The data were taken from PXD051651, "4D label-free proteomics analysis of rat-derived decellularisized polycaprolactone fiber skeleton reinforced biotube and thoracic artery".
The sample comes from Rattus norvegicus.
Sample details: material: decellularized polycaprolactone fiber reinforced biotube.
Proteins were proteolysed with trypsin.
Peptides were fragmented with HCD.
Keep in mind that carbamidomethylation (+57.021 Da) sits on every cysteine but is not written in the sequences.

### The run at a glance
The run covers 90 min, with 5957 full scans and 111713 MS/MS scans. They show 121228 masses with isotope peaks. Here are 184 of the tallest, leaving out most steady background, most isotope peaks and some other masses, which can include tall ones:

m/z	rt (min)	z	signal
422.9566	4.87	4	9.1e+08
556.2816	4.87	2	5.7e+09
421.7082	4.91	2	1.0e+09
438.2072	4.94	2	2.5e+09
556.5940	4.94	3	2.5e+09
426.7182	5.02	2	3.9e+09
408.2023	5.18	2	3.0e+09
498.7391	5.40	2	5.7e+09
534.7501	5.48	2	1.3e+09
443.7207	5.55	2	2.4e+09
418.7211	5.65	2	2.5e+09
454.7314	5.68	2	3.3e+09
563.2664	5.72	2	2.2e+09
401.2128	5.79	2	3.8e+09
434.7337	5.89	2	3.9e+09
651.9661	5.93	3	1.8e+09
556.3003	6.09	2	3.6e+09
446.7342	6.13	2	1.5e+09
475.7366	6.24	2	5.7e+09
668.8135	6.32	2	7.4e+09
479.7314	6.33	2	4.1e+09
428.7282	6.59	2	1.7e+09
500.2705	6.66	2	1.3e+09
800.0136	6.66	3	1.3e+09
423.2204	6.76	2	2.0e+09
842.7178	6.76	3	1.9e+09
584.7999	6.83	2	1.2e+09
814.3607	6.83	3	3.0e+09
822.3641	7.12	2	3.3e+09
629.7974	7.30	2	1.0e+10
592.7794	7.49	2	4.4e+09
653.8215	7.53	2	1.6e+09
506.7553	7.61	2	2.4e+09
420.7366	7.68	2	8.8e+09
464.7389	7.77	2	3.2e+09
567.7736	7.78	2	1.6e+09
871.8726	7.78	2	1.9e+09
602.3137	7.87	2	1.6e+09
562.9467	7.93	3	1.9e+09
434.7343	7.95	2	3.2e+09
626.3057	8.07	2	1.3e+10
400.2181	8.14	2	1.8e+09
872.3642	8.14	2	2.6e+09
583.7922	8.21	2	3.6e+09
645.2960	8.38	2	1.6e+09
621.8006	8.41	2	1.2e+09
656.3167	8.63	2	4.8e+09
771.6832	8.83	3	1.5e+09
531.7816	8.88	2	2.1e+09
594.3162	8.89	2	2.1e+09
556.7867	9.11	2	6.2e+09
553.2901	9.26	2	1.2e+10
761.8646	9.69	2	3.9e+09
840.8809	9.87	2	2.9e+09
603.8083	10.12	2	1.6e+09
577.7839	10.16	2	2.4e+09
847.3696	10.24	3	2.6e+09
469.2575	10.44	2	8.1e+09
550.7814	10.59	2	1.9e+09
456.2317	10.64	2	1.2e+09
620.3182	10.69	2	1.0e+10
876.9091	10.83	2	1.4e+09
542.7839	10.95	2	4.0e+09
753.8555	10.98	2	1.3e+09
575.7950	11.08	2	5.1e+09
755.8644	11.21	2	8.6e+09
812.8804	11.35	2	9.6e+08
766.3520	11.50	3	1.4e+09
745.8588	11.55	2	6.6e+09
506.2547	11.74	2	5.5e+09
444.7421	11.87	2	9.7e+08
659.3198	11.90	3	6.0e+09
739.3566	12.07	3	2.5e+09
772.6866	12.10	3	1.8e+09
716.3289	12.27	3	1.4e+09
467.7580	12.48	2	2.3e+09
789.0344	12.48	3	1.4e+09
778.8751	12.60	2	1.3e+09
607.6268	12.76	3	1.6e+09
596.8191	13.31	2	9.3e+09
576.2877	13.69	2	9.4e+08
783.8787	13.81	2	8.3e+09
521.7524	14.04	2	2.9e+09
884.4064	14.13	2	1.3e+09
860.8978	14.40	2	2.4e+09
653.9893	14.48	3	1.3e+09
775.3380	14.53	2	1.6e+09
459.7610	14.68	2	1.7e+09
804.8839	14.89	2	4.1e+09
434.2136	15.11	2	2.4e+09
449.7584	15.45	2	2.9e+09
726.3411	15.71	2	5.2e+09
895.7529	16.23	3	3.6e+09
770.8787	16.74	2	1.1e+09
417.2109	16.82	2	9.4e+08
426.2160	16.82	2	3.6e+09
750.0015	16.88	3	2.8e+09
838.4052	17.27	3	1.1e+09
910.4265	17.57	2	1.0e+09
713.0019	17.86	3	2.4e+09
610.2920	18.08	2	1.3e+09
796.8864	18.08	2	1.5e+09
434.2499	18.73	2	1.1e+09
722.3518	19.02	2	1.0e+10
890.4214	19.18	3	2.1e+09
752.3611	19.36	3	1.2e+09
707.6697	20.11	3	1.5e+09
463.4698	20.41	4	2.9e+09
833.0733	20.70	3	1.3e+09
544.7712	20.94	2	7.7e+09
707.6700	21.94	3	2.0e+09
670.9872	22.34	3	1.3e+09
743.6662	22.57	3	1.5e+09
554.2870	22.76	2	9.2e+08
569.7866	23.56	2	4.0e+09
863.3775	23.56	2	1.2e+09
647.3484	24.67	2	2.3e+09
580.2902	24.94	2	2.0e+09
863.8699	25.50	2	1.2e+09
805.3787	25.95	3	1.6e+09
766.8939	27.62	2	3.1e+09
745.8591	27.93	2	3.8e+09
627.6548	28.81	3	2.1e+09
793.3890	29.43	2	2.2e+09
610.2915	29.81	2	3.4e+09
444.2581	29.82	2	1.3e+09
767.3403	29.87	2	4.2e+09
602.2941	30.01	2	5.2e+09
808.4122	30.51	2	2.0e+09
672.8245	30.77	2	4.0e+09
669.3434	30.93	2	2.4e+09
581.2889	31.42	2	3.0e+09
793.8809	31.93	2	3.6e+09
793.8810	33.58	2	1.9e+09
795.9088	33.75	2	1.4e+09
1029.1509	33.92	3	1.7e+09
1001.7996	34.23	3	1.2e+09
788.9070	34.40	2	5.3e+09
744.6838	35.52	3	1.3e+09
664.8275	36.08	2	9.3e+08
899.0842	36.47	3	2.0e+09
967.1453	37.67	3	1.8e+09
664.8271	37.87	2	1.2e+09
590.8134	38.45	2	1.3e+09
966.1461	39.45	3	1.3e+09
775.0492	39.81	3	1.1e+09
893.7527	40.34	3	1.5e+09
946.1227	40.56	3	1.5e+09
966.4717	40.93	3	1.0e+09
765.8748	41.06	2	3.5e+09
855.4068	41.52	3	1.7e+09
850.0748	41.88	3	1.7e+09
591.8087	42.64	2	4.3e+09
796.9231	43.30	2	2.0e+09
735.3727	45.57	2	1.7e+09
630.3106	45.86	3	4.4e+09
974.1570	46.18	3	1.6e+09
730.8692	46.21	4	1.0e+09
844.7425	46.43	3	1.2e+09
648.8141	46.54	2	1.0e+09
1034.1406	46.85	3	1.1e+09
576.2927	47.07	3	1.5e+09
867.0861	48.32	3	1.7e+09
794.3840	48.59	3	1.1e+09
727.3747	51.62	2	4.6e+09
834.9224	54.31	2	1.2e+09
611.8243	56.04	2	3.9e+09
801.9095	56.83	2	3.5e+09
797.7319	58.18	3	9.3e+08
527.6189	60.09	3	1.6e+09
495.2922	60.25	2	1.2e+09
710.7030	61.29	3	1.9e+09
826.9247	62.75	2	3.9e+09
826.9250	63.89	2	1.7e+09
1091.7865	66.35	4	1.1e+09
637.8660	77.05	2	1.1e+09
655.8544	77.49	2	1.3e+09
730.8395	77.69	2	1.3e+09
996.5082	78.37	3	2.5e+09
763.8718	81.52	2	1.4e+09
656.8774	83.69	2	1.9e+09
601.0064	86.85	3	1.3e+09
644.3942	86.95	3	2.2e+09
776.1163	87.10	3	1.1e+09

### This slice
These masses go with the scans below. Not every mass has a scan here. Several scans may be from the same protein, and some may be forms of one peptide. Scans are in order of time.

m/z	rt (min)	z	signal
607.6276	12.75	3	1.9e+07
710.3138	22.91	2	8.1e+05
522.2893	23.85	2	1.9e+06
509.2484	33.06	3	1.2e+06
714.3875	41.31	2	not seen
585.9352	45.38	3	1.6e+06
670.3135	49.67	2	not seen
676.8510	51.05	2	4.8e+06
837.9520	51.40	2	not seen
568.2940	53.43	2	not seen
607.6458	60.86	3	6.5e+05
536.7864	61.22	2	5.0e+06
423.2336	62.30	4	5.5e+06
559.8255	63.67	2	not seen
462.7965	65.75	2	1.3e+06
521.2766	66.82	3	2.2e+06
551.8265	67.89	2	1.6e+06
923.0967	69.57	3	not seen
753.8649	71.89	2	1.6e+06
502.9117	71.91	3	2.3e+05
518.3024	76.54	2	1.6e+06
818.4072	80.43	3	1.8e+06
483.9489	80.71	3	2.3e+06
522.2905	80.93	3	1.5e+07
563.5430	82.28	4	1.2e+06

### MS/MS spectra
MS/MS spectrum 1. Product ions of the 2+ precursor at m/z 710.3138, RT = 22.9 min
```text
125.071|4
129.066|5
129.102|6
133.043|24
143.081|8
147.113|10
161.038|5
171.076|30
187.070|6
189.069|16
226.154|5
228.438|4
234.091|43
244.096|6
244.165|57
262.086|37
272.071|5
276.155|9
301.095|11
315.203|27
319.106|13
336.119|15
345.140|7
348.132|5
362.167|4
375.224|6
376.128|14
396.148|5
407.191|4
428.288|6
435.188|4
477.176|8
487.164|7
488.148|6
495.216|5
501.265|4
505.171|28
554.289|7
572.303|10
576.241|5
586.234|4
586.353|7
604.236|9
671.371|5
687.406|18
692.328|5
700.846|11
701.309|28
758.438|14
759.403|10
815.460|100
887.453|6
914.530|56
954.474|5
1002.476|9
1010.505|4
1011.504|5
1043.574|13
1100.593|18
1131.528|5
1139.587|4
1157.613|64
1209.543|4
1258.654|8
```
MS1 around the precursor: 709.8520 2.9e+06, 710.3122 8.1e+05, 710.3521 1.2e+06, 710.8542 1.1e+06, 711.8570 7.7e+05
Call: QCEDQDLENLR (90%)
Fragment matches: prec-H2O²⁺ (701.309); C(cam) immonium (133.043); y6 (759.403); y8 (1002.476); y7 (887.453); y9 (1131.528); b2-NH3 (272.071)
Further peaks fit a co-eluting peptide: CTGGEVGATSALAPK (2+, m/z 709.85): y1 (147.113); y2 (244.165); b2 (262.086); y3 (315.203); b3 (319.106); b4 (376.128); y4 (428.288); b5 (505.171); y6 (586.353); b6 (604.236); y7 (687.406); y8 (758.438); y9 (815.460); y10 (914.530); y11 (1043.574); y12 (1100.593); y13 (1157.613)

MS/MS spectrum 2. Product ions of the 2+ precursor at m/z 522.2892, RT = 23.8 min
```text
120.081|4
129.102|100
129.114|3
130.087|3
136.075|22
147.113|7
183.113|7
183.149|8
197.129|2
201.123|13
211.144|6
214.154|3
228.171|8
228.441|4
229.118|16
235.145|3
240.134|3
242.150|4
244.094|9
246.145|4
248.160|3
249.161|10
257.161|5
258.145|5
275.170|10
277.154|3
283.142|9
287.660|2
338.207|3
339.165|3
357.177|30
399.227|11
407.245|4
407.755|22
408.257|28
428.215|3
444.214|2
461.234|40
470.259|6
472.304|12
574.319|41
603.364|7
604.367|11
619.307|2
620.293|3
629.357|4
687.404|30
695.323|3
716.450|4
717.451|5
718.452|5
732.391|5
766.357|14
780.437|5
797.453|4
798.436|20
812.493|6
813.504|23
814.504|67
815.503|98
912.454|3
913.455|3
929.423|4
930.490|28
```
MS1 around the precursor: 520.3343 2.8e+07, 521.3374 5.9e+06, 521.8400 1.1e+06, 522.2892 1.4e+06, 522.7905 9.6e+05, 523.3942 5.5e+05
Call: LDQLLGEQK (99%)
Fragment matches: y1-H2O (129.102); y5 (574.319); y4 (461.234); y6 (687.404); b3 (357.177); y8 (930.490); y7-NH3 (798.436); b2 (229.118); a2 (201.123); y7-H2O²⁺ (399.227); y2 (275.170); y1 (147.113); b4 (470.259); y2-NH3 (258.145); y2-H2O (257.161); y7-H2O (797.453); y1-NH3 (130.087); y8-NH3 (913.455); int(LGEQ) (428.215); b3-H2O (339.165); y5²⁺ (287.660); y4-NH3 (444.214)

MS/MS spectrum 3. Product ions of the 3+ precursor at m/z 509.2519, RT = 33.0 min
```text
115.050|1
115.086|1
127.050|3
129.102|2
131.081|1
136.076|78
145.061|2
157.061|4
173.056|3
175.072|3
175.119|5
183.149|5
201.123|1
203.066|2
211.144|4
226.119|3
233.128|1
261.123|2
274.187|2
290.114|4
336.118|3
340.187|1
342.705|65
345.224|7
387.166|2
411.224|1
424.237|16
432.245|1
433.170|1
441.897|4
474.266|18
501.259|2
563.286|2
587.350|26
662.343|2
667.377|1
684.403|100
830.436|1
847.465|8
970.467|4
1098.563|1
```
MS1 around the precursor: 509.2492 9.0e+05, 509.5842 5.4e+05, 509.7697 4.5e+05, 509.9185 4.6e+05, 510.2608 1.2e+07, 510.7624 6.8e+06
Call: SDPQKPFYMVGEK (70%)
Fragment matches: Y immonium (136.076); y11³⁺ (441.897); y8 (970.467); a2 (175.072); b2 (203.066); y11²⁺ (662.343); y5 (563.286); y1-H2O (129.102); y9 (1098.563); y4 (432.245)

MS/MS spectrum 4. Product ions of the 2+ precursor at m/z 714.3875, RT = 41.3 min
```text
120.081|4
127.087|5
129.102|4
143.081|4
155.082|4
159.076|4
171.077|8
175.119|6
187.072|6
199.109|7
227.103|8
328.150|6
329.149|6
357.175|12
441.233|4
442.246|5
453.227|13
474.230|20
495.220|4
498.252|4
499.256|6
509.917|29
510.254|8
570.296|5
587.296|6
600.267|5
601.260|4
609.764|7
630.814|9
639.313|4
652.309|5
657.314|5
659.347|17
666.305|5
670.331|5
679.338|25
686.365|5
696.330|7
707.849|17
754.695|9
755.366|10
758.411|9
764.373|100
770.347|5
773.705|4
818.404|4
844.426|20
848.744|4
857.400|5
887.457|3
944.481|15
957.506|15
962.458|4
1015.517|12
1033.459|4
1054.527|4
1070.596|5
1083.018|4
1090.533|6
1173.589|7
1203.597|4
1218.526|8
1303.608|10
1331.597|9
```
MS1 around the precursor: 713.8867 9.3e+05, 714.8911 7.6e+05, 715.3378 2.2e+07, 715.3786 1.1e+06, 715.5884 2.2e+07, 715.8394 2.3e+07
Call: LDQILGQQQLDR with an M+1 precursor (45%); or LDQLLGQQQLDR with an M+1 precursor (45%)
Fragment matches for the leading candidate: y7 (844.426); y5 (659.347); y8 (957.506); b3 (357.175); y1 (175.119); y9 (1070.596)

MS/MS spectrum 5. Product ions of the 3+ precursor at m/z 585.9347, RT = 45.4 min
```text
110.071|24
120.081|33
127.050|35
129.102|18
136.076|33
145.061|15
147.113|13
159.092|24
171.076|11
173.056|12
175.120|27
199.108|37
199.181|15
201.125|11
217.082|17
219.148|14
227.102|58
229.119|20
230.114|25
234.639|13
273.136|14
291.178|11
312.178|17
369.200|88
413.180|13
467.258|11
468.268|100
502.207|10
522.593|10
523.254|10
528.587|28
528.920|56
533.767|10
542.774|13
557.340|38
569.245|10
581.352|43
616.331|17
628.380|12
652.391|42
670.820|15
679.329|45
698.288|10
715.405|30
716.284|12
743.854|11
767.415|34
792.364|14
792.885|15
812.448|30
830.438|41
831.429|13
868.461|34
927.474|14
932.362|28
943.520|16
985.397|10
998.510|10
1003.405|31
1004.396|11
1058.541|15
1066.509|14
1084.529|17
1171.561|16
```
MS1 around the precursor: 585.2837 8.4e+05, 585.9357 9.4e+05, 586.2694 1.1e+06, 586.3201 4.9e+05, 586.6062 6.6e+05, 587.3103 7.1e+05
Call: GDPEWSSETDALVGHR (99%)
Fragment matches: y4 (468.268); y3 (369.200); int(PE) (227.102); y12²⁺ (679.329); y5 (581.352); y6 (652.391); int(PE-CO) (199.108); y8 (868.461); y7 (767.415); y14³⁺ (528.587); y1 (175.120); H immonium (110.071); W immonium (159.092); y10 (1084.529); int(SE) (217.082); y2 (312.178); y11 (1171.561); y12-NH3²⁺ (670.820); a2 (145.061); int(PEW) (413.180); y4²⁺ (234.639); y10²⁺ (542.774); b2 (173.056); y13²⁺ (743.854); y5²⁺ (291.178); y10-H2O²⁺ (533.767)
Further peaks fit a co-eluting peptide: LDIDSAPITAR (2+, m/z 586.32): b2 (229.119); y5 (557.340); y6 (628.380); y8 (830.438); y9 (943.520)

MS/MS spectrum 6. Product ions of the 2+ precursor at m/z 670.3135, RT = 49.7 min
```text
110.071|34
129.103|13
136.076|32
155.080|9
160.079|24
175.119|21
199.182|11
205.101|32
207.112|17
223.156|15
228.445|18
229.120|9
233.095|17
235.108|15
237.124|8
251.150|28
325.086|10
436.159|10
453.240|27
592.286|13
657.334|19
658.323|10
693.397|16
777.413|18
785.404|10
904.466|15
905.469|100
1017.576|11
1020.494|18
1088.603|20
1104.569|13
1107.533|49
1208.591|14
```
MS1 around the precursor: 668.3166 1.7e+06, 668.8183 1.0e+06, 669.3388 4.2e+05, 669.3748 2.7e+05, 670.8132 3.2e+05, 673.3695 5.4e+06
Call: MTSDPDEYLLR (99%)
Fragment matches: y7 (905.469); y9 (1107.533); Y immonium (136.076); a2 (205.101); y7²⁺ (453.240); y1 (175.119); y8 (1020.494); b2 (233.095); y5 (693.397); y10 (1208.591)

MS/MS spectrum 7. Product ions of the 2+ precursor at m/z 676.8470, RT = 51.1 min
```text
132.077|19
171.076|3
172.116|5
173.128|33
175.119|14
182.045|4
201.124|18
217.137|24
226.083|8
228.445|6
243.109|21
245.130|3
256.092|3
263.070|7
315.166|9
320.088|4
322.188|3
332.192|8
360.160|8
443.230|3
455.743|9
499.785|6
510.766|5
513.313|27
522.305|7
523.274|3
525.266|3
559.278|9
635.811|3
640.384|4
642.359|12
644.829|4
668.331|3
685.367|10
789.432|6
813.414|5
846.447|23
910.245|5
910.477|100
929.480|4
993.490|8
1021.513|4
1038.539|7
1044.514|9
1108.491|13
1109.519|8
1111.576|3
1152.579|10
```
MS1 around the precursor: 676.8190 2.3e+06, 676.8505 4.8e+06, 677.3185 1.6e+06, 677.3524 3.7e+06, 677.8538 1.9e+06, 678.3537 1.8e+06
Call: SINQPQYSIFR (90%)
Fragment matches: y7 (910.477); a2 (173.128); int(NQ) (243.109); b2 (201.124); y1 (175.119); y5 (685.367); y9 (1152.579); b3 (315.166); y7²⁺ (455.743); y8 (1038.539); y4 (522.305); y8-H2O²⁺ (510.766); y8-NH3 (1021.513); b4 (443.230); y2 (322.188); b6 (668.331)

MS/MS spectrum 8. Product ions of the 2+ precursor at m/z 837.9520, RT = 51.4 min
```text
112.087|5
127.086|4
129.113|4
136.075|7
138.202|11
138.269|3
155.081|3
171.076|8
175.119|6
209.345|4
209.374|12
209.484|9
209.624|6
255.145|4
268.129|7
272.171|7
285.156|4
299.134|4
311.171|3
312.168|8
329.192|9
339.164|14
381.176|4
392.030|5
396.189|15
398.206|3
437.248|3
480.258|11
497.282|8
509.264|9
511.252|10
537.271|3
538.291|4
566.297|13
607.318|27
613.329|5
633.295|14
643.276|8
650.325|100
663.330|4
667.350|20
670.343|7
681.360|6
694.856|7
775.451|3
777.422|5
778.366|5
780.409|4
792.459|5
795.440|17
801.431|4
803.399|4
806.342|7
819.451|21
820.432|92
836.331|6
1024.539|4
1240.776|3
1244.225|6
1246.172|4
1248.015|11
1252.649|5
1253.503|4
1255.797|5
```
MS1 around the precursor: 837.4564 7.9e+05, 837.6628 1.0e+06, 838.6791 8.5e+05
Call: no peptide assigned

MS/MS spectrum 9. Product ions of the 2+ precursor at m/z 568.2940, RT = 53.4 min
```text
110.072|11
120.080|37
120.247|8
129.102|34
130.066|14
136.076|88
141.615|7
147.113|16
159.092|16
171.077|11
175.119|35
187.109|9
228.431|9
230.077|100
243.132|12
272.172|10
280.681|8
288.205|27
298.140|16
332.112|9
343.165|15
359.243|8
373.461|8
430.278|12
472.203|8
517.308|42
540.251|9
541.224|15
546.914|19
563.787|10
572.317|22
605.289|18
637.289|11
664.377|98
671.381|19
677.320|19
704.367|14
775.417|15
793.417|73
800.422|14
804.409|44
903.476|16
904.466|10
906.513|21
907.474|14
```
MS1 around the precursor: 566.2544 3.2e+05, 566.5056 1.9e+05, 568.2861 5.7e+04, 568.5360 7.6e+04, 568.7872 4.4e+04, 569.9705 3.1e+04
Call: DNLEFSAALR (90%)
Fragment matches: b2 (230.077); y6 (664.377); y7 (793.417); y5 (517.308); F immonium (120.080); y1 (175.119); y2 (288.205); y8 (906.513); y7-H2O (775.417); b3 (343.165); int(LE) (243.132); y4 (430.278); y3 (359.243); b4 (472.203)

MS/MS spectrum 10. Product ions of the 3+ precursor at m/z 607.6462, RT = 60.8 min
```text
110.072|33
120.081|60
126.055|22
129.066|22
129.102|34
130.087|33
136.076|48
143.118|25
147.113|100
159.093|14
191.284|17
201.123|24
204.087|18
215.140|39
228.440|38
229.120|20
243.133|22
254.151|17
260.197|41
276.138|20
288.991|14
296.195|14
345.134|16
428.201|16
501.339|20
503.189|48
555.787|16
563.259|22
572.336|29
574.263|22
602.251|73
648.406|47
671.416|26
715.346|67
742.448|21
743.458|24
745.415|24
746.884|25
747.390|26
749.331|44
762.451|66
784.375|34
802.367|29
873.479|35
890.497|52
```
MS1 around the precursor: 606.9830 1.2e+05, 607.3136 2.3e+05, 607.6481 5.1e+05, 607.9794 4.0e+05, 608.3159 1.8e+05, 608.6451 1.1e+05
Call: YSHDVLSEQNFQILK (99%)
Fragment matches: y1 (147.113); b5 (602.251); b6 (715.346); y6 (762.451); F immonium (120.081); y7 (890.497); Y immonium (136.076); b4 (503.189); y5 (648.406); y2 (260.197); y7-NH3 (873.479); y1-H2O (129.102); y1-NH3 (130.087); H immonium (110.072); b7 (802.367); y6-NH3 (745.415); int(LS) (201.123); a5 (574.263); y4 (501.339)

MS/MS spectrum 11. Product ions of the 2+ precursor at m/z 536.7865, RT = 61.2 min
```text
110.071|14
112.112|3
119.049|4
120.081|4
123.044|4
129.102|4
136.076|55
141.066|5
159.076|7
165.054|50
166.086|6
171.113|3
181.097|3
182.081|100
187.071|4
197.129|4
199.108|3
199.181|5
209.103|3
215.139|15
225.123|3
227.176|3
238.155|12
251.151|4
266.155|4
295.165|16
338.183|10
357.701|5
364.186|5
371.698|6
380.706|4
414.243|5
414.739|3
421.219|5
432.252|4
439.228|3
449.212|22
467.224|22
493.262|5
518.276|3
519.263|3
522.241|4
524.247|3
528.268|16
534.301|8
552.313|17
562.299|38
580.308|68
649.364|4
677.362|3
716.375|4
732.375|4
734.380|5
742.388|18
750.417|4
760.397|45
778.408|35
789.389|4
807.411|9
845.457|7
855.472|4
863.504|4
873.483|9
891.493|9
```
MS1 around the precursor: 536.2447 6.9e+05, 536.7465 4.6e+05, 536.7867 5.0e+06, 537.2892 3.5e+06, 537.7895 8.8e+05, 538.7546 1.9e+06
Call: ELSHLPTLY (99%)
Fragment matches: y1 (182.081); b5 (580.308); Y immonium (136.076); b7-H2O (760.397); b5-H2O (562.299); b7 (778.408); b4-H2O (449.212); b4 (467.224); a5 (552.313); y2 (295.165); a2 (215.139); H immonium (110.071); int(LSH) (338.183); b8-H2O (873.483); b8 (891.493); y4 (493.262); a7 (750.417); a6 (649.364); int(HL) (251.151); b7-H2O²⁺ (380.706); int(PT-CO) (171.113); a4 (439.228); b6 (677.362); b2-H2O (225.123); int(PT-H2O) (181.097); int(PT) (199.108)

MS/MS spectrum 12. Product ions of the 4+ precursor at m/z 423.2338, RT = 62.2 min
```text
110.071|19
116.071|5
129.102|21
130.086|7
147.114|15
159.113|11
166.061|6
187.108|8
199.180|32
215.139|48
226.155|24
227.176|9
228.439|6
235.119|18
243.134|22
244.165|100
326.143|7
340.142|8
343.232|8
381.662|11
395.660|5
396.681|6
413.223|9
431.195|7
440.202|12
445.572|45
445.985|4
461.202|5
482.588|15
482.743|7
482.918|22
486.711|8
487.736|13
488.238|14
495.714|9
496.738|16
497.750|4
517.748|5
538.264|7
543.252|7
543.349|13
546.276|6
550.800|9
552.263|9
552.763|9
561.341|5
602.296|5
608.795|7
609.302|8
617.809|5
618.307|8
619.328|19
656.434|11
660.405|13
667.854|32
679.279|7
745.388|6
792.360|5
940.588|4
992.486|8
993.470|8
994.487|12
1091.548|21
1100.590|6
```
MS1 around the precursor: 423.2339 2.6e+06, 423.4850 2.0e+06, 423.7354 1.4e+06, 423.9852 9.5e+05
Call: LLEPHCFHLSLVPK (99%)
Fragment matches: y2 (244.165); int(LE-CO) (215.139); y11³⁺ (445.572); y11²⁺ (667.854); a2 (199.180); y2-H2O (226.155); b12³⁺ (482.918); int(LE) (243.134); y1-H2O (129.102); y10²⁺ (619.328); H immonium (110.071); int(PH) (235.119); y1 (147.114); y5 (543.349); y6 (656.434); y10³⁺ (413.223); y9²⁺ (550.800); b2 (227.176); y3 (343.232); b10-H2O²⁺ iso1 (609.302); y1-NH3 (130.086); int(PHCFH) (679.279); b10-H2O²⁺ (608.795); y9 (1100.590); b8²⁺ (517.748); int(PHCFHL) (792.360); b10²⁺ (617.809)

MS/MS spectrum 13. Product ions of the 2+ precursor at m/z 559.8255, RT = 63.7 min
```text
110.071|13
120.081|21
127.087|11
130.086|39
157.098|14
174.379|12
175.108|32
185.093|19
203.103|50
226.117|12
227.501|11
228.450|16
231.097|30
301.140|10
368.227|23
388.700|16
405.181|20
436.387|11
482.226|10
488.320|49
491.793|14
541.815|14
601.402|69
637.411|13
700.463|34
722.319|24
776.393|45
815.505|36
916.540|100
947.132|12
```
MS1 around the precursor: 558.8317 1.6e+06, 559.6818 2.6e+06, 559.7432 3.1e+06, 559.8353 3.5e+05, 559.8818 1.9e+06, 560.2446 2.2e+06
Call: TTTDVISILR (99%)
Fragment matches: y8 (916.540); y5 (601.402); b2 (203.103); y4 (488.320); y7 (815.505); y6 (700.463); a2 (175.108); b2-H2O (185.093)

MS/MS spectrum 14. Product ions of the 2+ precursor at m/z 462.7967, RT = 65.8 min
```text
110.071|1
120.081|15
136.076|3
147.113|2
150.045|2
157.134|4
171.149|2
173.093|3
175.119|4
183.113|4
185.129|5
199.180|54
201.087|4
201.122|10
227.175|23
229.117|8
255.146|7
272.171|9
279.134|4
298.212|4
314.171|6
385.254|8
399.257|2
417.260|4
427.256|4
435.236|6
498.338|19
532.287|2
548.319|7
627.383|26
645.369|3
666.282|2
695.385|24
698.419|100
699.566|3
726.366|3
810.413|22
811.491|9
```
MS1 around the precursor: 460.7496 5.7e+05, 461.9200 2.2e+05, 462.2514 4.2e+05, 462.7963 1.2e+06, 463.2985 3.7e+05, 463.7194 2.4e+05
Call: LLAELIPR (99%)
Fragment matches: y6 (698.419); a2 (199.180); y5 (627.383); b2 (227.175); y4 (498.338); y2 (272.171); y7 (811.491); y3 (385.254); y2-NH3 (255.146); int(LAE) (314.171); int(LA) (185.129); y1 (175.119); int(AE) (201.087); b4 (427.256); b3 (298.212); int(LA-CO) (157.134); int(AE-CO) (173.093); a4 (399.257)

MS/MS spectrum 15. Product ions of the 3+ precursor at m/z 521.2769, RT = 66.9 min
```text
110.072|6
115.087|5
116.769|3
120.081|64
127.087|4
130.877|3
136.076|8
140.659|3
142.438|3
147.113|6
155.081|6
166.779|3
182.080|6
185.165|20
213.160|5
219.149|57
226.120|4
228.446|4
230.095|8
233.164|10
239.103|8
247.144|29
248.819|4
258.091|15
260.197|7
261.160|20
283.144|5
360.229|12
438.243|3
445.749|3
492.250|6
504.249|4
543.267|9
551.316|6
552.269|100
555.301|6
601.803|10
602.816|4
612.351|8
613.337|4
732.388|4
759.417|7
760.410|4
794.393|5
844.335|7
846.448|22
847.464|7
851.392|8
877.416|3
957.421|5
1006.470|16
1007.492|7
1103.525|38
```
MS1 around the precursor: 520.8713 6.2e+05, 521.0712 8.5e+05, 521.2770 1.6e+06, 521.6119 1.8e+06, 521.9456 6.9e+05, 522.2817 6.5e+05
Call: VFLVPCSFSQHLK (99%)
Fragment matches: y9²⁺ (552.269); F immonium (120.081); a2 (219.149); y9 (1103.525); b2 (247.144); y7 (846.448); int(LV-CO) (185.165); int(FL) (261.160); y8 (1006.470); int(PC) (258.091); b3 (360.229); y10²⁺ (601.803); int(FL-CO) (233.164); y9-H2O²⁺ (543.267); y5 (612.351); int(PC-CO) (230.095); y6 (759.417); y2 (260.197); y1 (147.113); H immonium (110.072); int(LV) (213.160)

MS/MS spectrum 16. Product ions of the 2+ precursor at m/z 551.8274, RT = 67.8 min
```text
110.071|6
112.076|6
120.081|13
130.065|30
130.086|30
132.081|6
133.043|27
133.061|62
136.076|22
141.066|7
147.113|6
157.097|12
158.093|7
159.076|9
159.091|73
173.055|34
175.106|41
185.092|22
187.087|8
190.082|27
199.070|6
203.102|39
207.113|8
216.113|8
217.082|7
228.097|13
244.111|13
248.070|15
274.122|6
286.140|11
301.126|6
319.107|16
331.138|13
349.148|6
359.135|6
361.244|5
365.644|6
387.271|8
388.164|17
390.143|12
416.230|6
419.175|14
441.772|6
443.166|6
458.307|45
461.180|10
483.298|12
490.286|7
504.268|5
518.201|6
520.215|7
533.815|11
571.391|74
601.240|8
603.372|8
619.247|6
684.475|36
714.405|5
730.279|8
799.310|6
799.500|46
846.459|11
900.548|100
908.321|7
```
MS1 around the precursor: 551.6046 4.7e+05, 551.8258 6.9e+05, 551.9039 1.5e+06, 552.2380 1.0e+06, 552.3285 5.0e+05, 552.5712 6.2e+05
Call: TTTDIIAVLR (99%)
Fragment matches: y8 (900.548); y5 (571.391); y7 (799.500); y4 (458.307); a2 (175.106); b2 (203.102); y6 (684.475); b2-H2O (185.092); b4 (419.175); b3-H2O (286.140); y3 (387.271); y1-NH3 (158.093); int(TD) (217.082); y8-H2O²⁺ (441.772); int(TD-H2O) (199.070)

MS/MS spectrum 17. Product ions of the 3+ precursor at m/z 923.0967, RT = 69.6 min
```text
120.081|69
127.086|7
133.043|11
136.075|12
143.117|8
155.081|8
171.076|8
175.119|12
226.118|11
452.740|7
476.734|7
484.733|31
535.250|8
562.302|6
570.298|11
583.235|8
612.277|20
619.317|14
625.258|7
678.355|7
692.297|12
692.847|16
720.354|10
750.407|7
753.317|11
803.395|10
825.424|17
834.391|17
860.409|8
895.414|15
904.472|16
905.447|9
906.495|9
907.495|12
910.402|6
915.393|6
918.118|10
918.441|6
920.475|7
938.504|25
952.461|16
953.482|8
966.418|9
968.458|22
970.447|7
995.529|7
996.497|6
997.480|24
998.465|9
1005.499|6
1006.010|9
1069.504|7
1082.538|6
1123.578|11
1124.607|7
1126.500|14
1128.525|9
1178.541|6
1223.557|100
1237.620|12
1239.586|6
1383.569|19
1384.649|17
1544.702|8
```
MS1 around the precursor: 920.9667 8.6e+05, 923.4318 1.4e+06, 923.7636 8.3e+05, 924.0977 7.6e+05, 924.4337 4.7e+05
Call: ALLHNEFLGQNFCPEYNTEEVSR (99%)
Fragment matches: y10 (1223.557); F immonium (120.081); b8 (938.504); y10²⁺ (612.277); y11 (1383.569); b7 (825.424); y7 (834.391); b12²⁺ (692.847); y9 (1126.500); b11²⁺ (619.317); y11²⁺ (692.297); Y immonium (136.075); b11 (1237.620); y1 (175.119); b10 (1123.578); C(cam) immonium (133.043); y6 (720.354); b13 (1544.702); b6 (678.355); b9 (995.529); y15²⁺ (915.393); b10²⁺ (562.302)

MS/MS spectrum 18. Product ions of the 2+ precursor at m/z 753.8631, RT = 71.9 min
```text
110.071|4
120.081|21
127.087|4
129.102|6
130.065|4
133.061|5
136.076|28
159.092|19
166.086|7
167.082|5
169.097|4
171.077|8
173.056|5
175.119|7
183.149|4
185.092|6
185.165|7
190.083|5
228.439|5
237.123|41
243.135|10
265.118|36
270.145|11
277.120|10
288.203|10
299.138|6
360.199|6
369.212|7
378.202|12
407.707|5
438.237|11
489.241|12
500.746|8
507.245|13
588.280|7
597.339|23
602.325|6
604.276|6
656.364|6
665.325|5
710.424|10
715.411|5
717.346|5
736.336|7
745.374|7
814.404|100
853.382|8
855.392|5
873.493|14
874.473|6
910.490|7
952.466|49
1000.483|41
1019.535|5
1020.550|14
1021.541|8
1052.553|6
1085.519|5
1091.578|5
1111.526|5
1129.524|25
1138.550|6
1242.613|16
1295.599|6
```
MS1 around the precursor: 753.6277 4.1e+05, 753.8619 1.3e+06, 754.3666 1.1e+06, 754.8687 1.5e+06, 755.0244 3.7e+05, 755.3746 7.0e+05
Call: TYLEWPLDEGQR (99%)
Fragment matches: y7 (814.404); y8 (1000.483); a2 (237.123); b2 (265.118); Y immonium (136.076); y9 (1129.524); W immonium (159.092); y10 (1242.613); b4 (507.245); b3 (378.202); y4 (489.241); int(LE) (243.135); y8²⁺ (500.746); y1 (175.119); y3 (360.199); y6 (717.346); y7²⁺ (407.707); y9-H2O (1111.526)

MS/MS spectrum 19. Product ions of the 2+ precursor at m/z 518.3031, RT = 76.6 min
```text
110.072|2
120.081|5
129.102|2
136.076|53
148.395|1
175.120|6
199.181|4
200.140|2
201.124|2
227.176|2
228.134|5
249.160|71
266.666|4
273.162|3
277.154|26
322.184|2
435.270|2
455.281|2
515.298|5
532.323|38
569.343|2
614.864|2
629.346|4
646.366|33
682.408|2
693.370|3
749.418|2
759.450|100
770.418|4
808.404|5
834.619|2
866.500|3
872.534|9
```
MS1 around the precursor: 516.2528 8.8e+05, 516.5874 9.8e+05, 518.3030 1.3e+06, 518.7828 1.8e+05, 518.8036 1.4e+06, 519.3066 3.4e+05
Call: YILNPLFR (99%)
Fragment matches: y6 (759.450); a2 (249.160); Y immonium (136.076); y4 (532.323); y5 (646.366); b2 (277.154); y7 (872.534); y1 (175.120); F immonium (120.081); y4-NH3 (515.298); int(LN) (228.134); int(IL-CO) (199.181); y4²⁺ (266.666); int(LN-CO) (200.140); int(IL) (227.176); y3 (435.270); y2 (322.184)

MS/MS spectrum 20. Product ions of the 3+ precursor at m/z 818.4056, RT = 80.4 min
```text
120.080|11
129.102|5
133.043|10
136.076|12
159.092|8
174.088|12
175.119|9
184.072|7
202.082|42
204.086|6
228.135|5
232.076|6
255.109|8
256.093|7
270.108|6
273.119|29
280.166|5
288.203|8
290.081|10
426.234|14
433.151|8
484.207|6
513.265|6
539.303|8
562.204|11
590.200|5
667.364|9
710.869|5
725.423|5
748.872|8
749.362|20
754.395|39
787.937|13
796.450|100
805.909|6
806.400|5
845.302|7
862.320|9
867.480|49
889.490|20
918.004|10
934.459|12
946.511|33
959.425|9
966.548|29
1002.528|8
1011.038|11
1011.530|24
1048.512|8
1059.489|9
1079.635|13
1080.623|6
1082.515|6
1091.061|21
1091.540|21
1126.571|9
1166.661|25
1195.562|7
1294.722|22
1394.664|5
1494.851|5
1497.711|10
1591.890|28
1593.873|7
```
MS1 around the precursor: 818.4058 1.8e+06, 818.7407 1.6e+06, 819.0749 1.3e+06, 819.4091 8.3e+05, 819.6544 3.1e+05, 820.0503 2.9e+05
Call: NSACEGGWPSLQSLVLSQNHLR (99%)
Fragment matches: y14²⁺ (796.450); y7 (867.480); b2 (202.082); y6 (754.395); y17²⁺ (946.511); y8 (966.548); b3 (273.119); y14 (1591.890); y10 (1166.661); y11 (1294.722); y19²⁺ (1091.061); y15²⁺ (889.490); int(PSLQ) (426.234); y14-NH3²⁺ (787.937); y9 (1079.635); a2 (174.088); y18²⁺ (1011.038); C(cam) immonium (133.043); y16²⁺ (918.004); int(CE) (290.081); y5 (667.364); b8 (862.320); y1 (175.119); y20²⁺ (1126.571); W immonium (159.092); b4 (433.151); b3-H2O (255.109); y18-NH3²⁺ (1002.528); y2 (288.203); y4 (539.303); b3-NH3 (256.093); b2-H2O (184.072); int(PSLQS) (513.265); int(AC) (232.076); y13 (1494.851)

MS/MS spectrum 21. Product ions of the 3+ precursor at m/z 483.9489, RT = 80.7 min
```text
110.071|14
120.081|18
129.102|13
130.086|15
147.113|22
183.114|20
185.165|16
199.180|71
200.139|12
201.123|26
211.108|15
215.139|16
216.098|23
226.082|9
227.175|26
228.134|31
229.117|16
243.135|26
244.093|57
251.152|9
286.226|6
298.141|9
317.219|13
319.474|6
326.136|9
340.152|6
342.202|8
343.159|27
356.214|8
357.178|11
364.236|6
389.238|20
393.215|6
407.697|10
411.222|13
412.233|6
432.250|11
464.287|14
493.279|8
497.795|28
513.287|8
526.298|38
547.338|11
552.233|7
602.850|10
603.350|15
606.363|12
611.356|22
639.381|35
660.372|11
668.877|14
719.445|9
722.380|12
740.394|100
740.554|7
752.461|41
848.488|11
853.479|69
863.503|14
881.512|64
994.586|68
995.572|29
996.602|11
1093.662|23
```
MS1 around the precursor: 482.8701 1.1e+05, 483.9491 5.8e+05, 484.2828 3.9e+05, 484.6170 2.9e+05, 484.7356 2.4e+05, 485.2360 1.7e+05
Call: INEVLELLHLEK (99%)
Fragment matches: y8 (994.586); y7 (881.512); y6 (752.461); y4 (526.298); y5 (639.381); b2 (228.134); y8²⁺ (497.795); int(NEV) (343.159); y9 (1093.662); y1 (147.113); y3 (389.238); b2-NH3 (211.108); y1-NH3 (130.086); y10-NH3²⁺ (603.350); y11²⁺ (668.877); H immonium (110.071); y7-H2O (863.503); y1-H2O (129.102); a2 (200.139); b3 (357.178); y7-H2O²⁺ (432.250); y9²⁺ (547.338); y11-NH3²⁺ (660.372); y10-H2O²⁺ (602.850); int(EVL) (342.202); int(ELLH) (493.279); int(LLH) (364.236); b3-NH3 (340.152)
Further peaks fit a co-eluting peptide: ILEFFGLK (2+, m/z 483.79): b2 (227.175); y3 (317.219); y4 (464.287); y5 (611.356); y6 (740.394); y7 (853.479)

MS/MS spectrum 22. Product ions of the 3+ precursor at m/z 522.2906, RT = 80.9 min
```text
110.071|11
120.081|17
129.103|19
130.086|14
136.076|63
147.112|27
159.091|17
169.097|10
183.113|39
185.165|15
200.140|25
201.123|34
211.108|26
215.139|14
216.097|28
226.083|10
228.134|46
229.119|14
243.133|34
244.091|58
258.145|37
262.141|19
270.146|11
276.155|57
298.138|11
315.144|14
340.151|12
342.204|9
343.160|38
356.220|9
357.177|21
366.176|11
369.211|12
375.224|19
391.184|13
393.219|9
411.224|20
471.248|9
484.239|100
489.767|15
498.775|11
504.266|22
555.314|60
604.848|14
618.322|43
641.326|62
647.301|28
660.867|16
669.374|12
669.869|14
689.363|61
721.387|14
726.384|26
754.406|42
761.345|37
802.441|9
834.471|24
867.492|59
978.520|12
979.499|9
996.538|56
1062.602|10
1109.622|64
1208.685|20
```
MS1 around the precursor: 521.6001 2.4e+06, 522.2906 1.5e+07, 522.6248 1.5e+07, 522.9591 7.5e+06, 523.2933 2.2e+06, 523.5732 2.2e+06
Call: INEVLELLHLDEK (99%)
Fragment matches: y9 (1109.622); y5 (641.326); y9²⁺ (555.314); y7 (867.492); int(NE) (244.091); y2 (276.155); y8 (996.538); b2 (228.134); y6 (754.406); int(NEV) (343.160); y2-H2O (258.145); int(EV-CO) (201.123); int(LE) (243.133); int(NE-CO) (216.097); y1 (147.112); y12²⁺ (726.384); b2-NH3 (211.108); a2 (200.140); y4 (504.266); b3 (357.177); y10 (1208.685); y1-H2O (129.103); y11-NH3²⁺ (660.867); y8-H2O²⁺ (489.767); y10²⁺ (604.848); y1-NH3 (130.086); int(LE-CO) (215.139); int(EV) (229.119); y3 (391.184); y8-H2O (978.520); b3-NH3 (340.151); y11²⁺ (669.374); H immonium (110.071); int(HLD) (366.176); y8²⁺ (498.775); int(NE-H2O) (226.083); int(LEL) (356.220); y8-NH3 (979.499); int(EVLE) (471.248); int(EVL) (342.204)

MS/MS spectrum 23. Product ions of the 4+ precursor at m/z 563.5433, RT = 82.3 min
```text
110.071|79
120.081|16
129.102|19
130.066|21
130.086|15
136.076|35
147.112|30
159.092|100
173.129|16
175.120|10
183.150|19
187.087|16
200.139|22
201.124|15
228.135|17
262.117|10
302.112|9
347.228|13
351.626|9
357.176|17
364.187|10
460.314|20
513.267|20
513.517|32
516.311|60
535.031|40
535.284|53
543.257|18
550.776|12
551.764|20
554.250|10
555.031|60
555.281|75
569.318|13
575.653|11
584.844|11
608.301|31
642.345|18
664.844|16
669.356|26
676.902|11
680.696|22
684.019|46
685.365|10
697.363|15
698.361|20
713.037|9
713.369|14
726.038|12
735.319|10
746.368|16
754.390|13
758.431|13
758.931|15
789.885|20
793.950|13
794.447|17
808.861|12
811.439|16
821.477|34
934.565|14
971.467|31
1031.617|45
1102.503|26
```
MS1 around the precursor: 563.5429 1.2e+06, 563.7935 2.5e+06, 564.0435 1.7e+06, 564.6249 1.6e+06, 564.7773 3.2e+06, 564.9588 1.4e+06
Call: NPDGGSHAYAIHPLDFVLSLK (99%)
Fragment matches: H immonium (110.071); y9²⁺ (516.311); y20⁴⁺ iso1 (535.284); y9 (1031.617); y20⁴⁺ (535.031); Y immonium (136.076); y7 (821.477); y1 (147.112); y19³⁺ (680.696); y4 (460.314); y1-H2O (129.102); y18³⁺ (642.345); y14²⁺ iso1 (794.447); F immonium (120.081); y13²⁺ iso1 (758.931); y1-NH3 (130.086); y8 (934.565); y20³⁺ iso1 (713.369); y3 (347.228); y13²⁺ (758.431); y14²⁺ (793.950); y10²⁺ (584.844); y12²⁺ (676.902); y20³⁺ (713.037)

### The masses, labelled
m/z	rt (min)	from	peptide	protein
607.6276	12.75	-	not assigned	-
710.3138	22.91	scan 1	QCEDQDLENLR	Complement component C7 (A0ABK0M8W6)
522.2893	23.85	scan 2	LDQLLGEQK	Abcg3l1
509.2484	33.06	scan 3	SDPQKPFYMVGEK (uncertain)	Complement component C7 (A0ABK0M8W6), if the peptide is right
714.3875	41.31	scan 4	LDQILGQQQLDR with an M+1 precursor (I or L uncertain)	a variant or close relative of Abcg3l1
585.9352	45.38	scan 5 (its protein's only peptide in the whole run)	GDPEWSSETDALVGHR	Tmem179b (rests on one peptide)
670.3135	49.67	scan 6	MTSDPDEYLLR	Zc3hav1
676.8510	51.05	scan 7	SINQPQYSIFR	Abcg3l1
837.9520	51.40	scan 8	not assigned	-
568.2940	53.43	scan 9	DNLEFSAALR	Abcg3l1
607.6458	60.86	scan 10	YSHDVLSEQNFQILK	Zc3hav1
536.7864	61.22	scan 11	ELSHLPTLY	Complement component C7 (A0ABK0M8W6)
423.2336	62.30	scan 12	LLEPHCFHLSLVPK	Complement component C7 (A0ABK0M8W6)
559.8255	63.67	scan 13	TTTDVISILR	Abcg3l1
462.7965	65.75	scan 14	LLAELIPR	Abcg3l1
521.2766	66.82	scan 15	VFLVPCSFSQHLK	Tlr2
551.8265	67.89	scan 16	TTTDIIAVLR	a variant or close relative of Abcg3l1
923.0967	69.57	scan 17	ALLHNEFLGQNFCPEYNTEEVSR	Abcg3l1
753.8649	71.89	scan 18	TYLEWPLDEGQR	Tlr2
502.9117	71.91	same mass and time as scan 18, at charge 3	TYLEWPLDEGQR	Tlr2
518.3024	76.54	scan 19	YILNPLFR	Zc3hav1
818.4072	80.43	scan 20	NSACEGGWPSLQSLVLSQNHLR	Tlr2
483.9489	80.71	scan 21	INEVLELLHLEK	Abcg3l1
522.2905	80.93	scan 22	INEVLELLHLDEK	a variant or close relative of Abcg3l1
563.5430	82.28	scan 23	NPDGGSHAYAIHPLDFVLSLK	Oasl

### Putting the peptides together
- Scans 1, 11 and 12: 3 peptides of Complement component C7 (C7, A0ABK0M8W6). These scans cover residues 258-266 and 524-548 of its 824 residues. Scan 3 may belong here too.
- Scans 2, 4, 7, 9, 13, 14, 16, 17, 21 and 22: 10 peptides of ATP-binding cassette, sub-family G (WHITE), member 3-like 1 (Abcg3l1, Q4KM08) or of its close relatives.
- Scans 6, 10 and 19: 3 peptides of Zinc finger CCCH-type antiviral protein 1 (Zc3hav1, Q8K3Y6). These scans cover residues 108-122 and 563-581 of its 776 residues.
- Scans 15, 18 and 20: 3 peptides of Toll-like receptor 2 (Tlr2, A0ABK0LEB1). These scans cover residues 395-407, 426-447 and 807-818 of its 831 residues.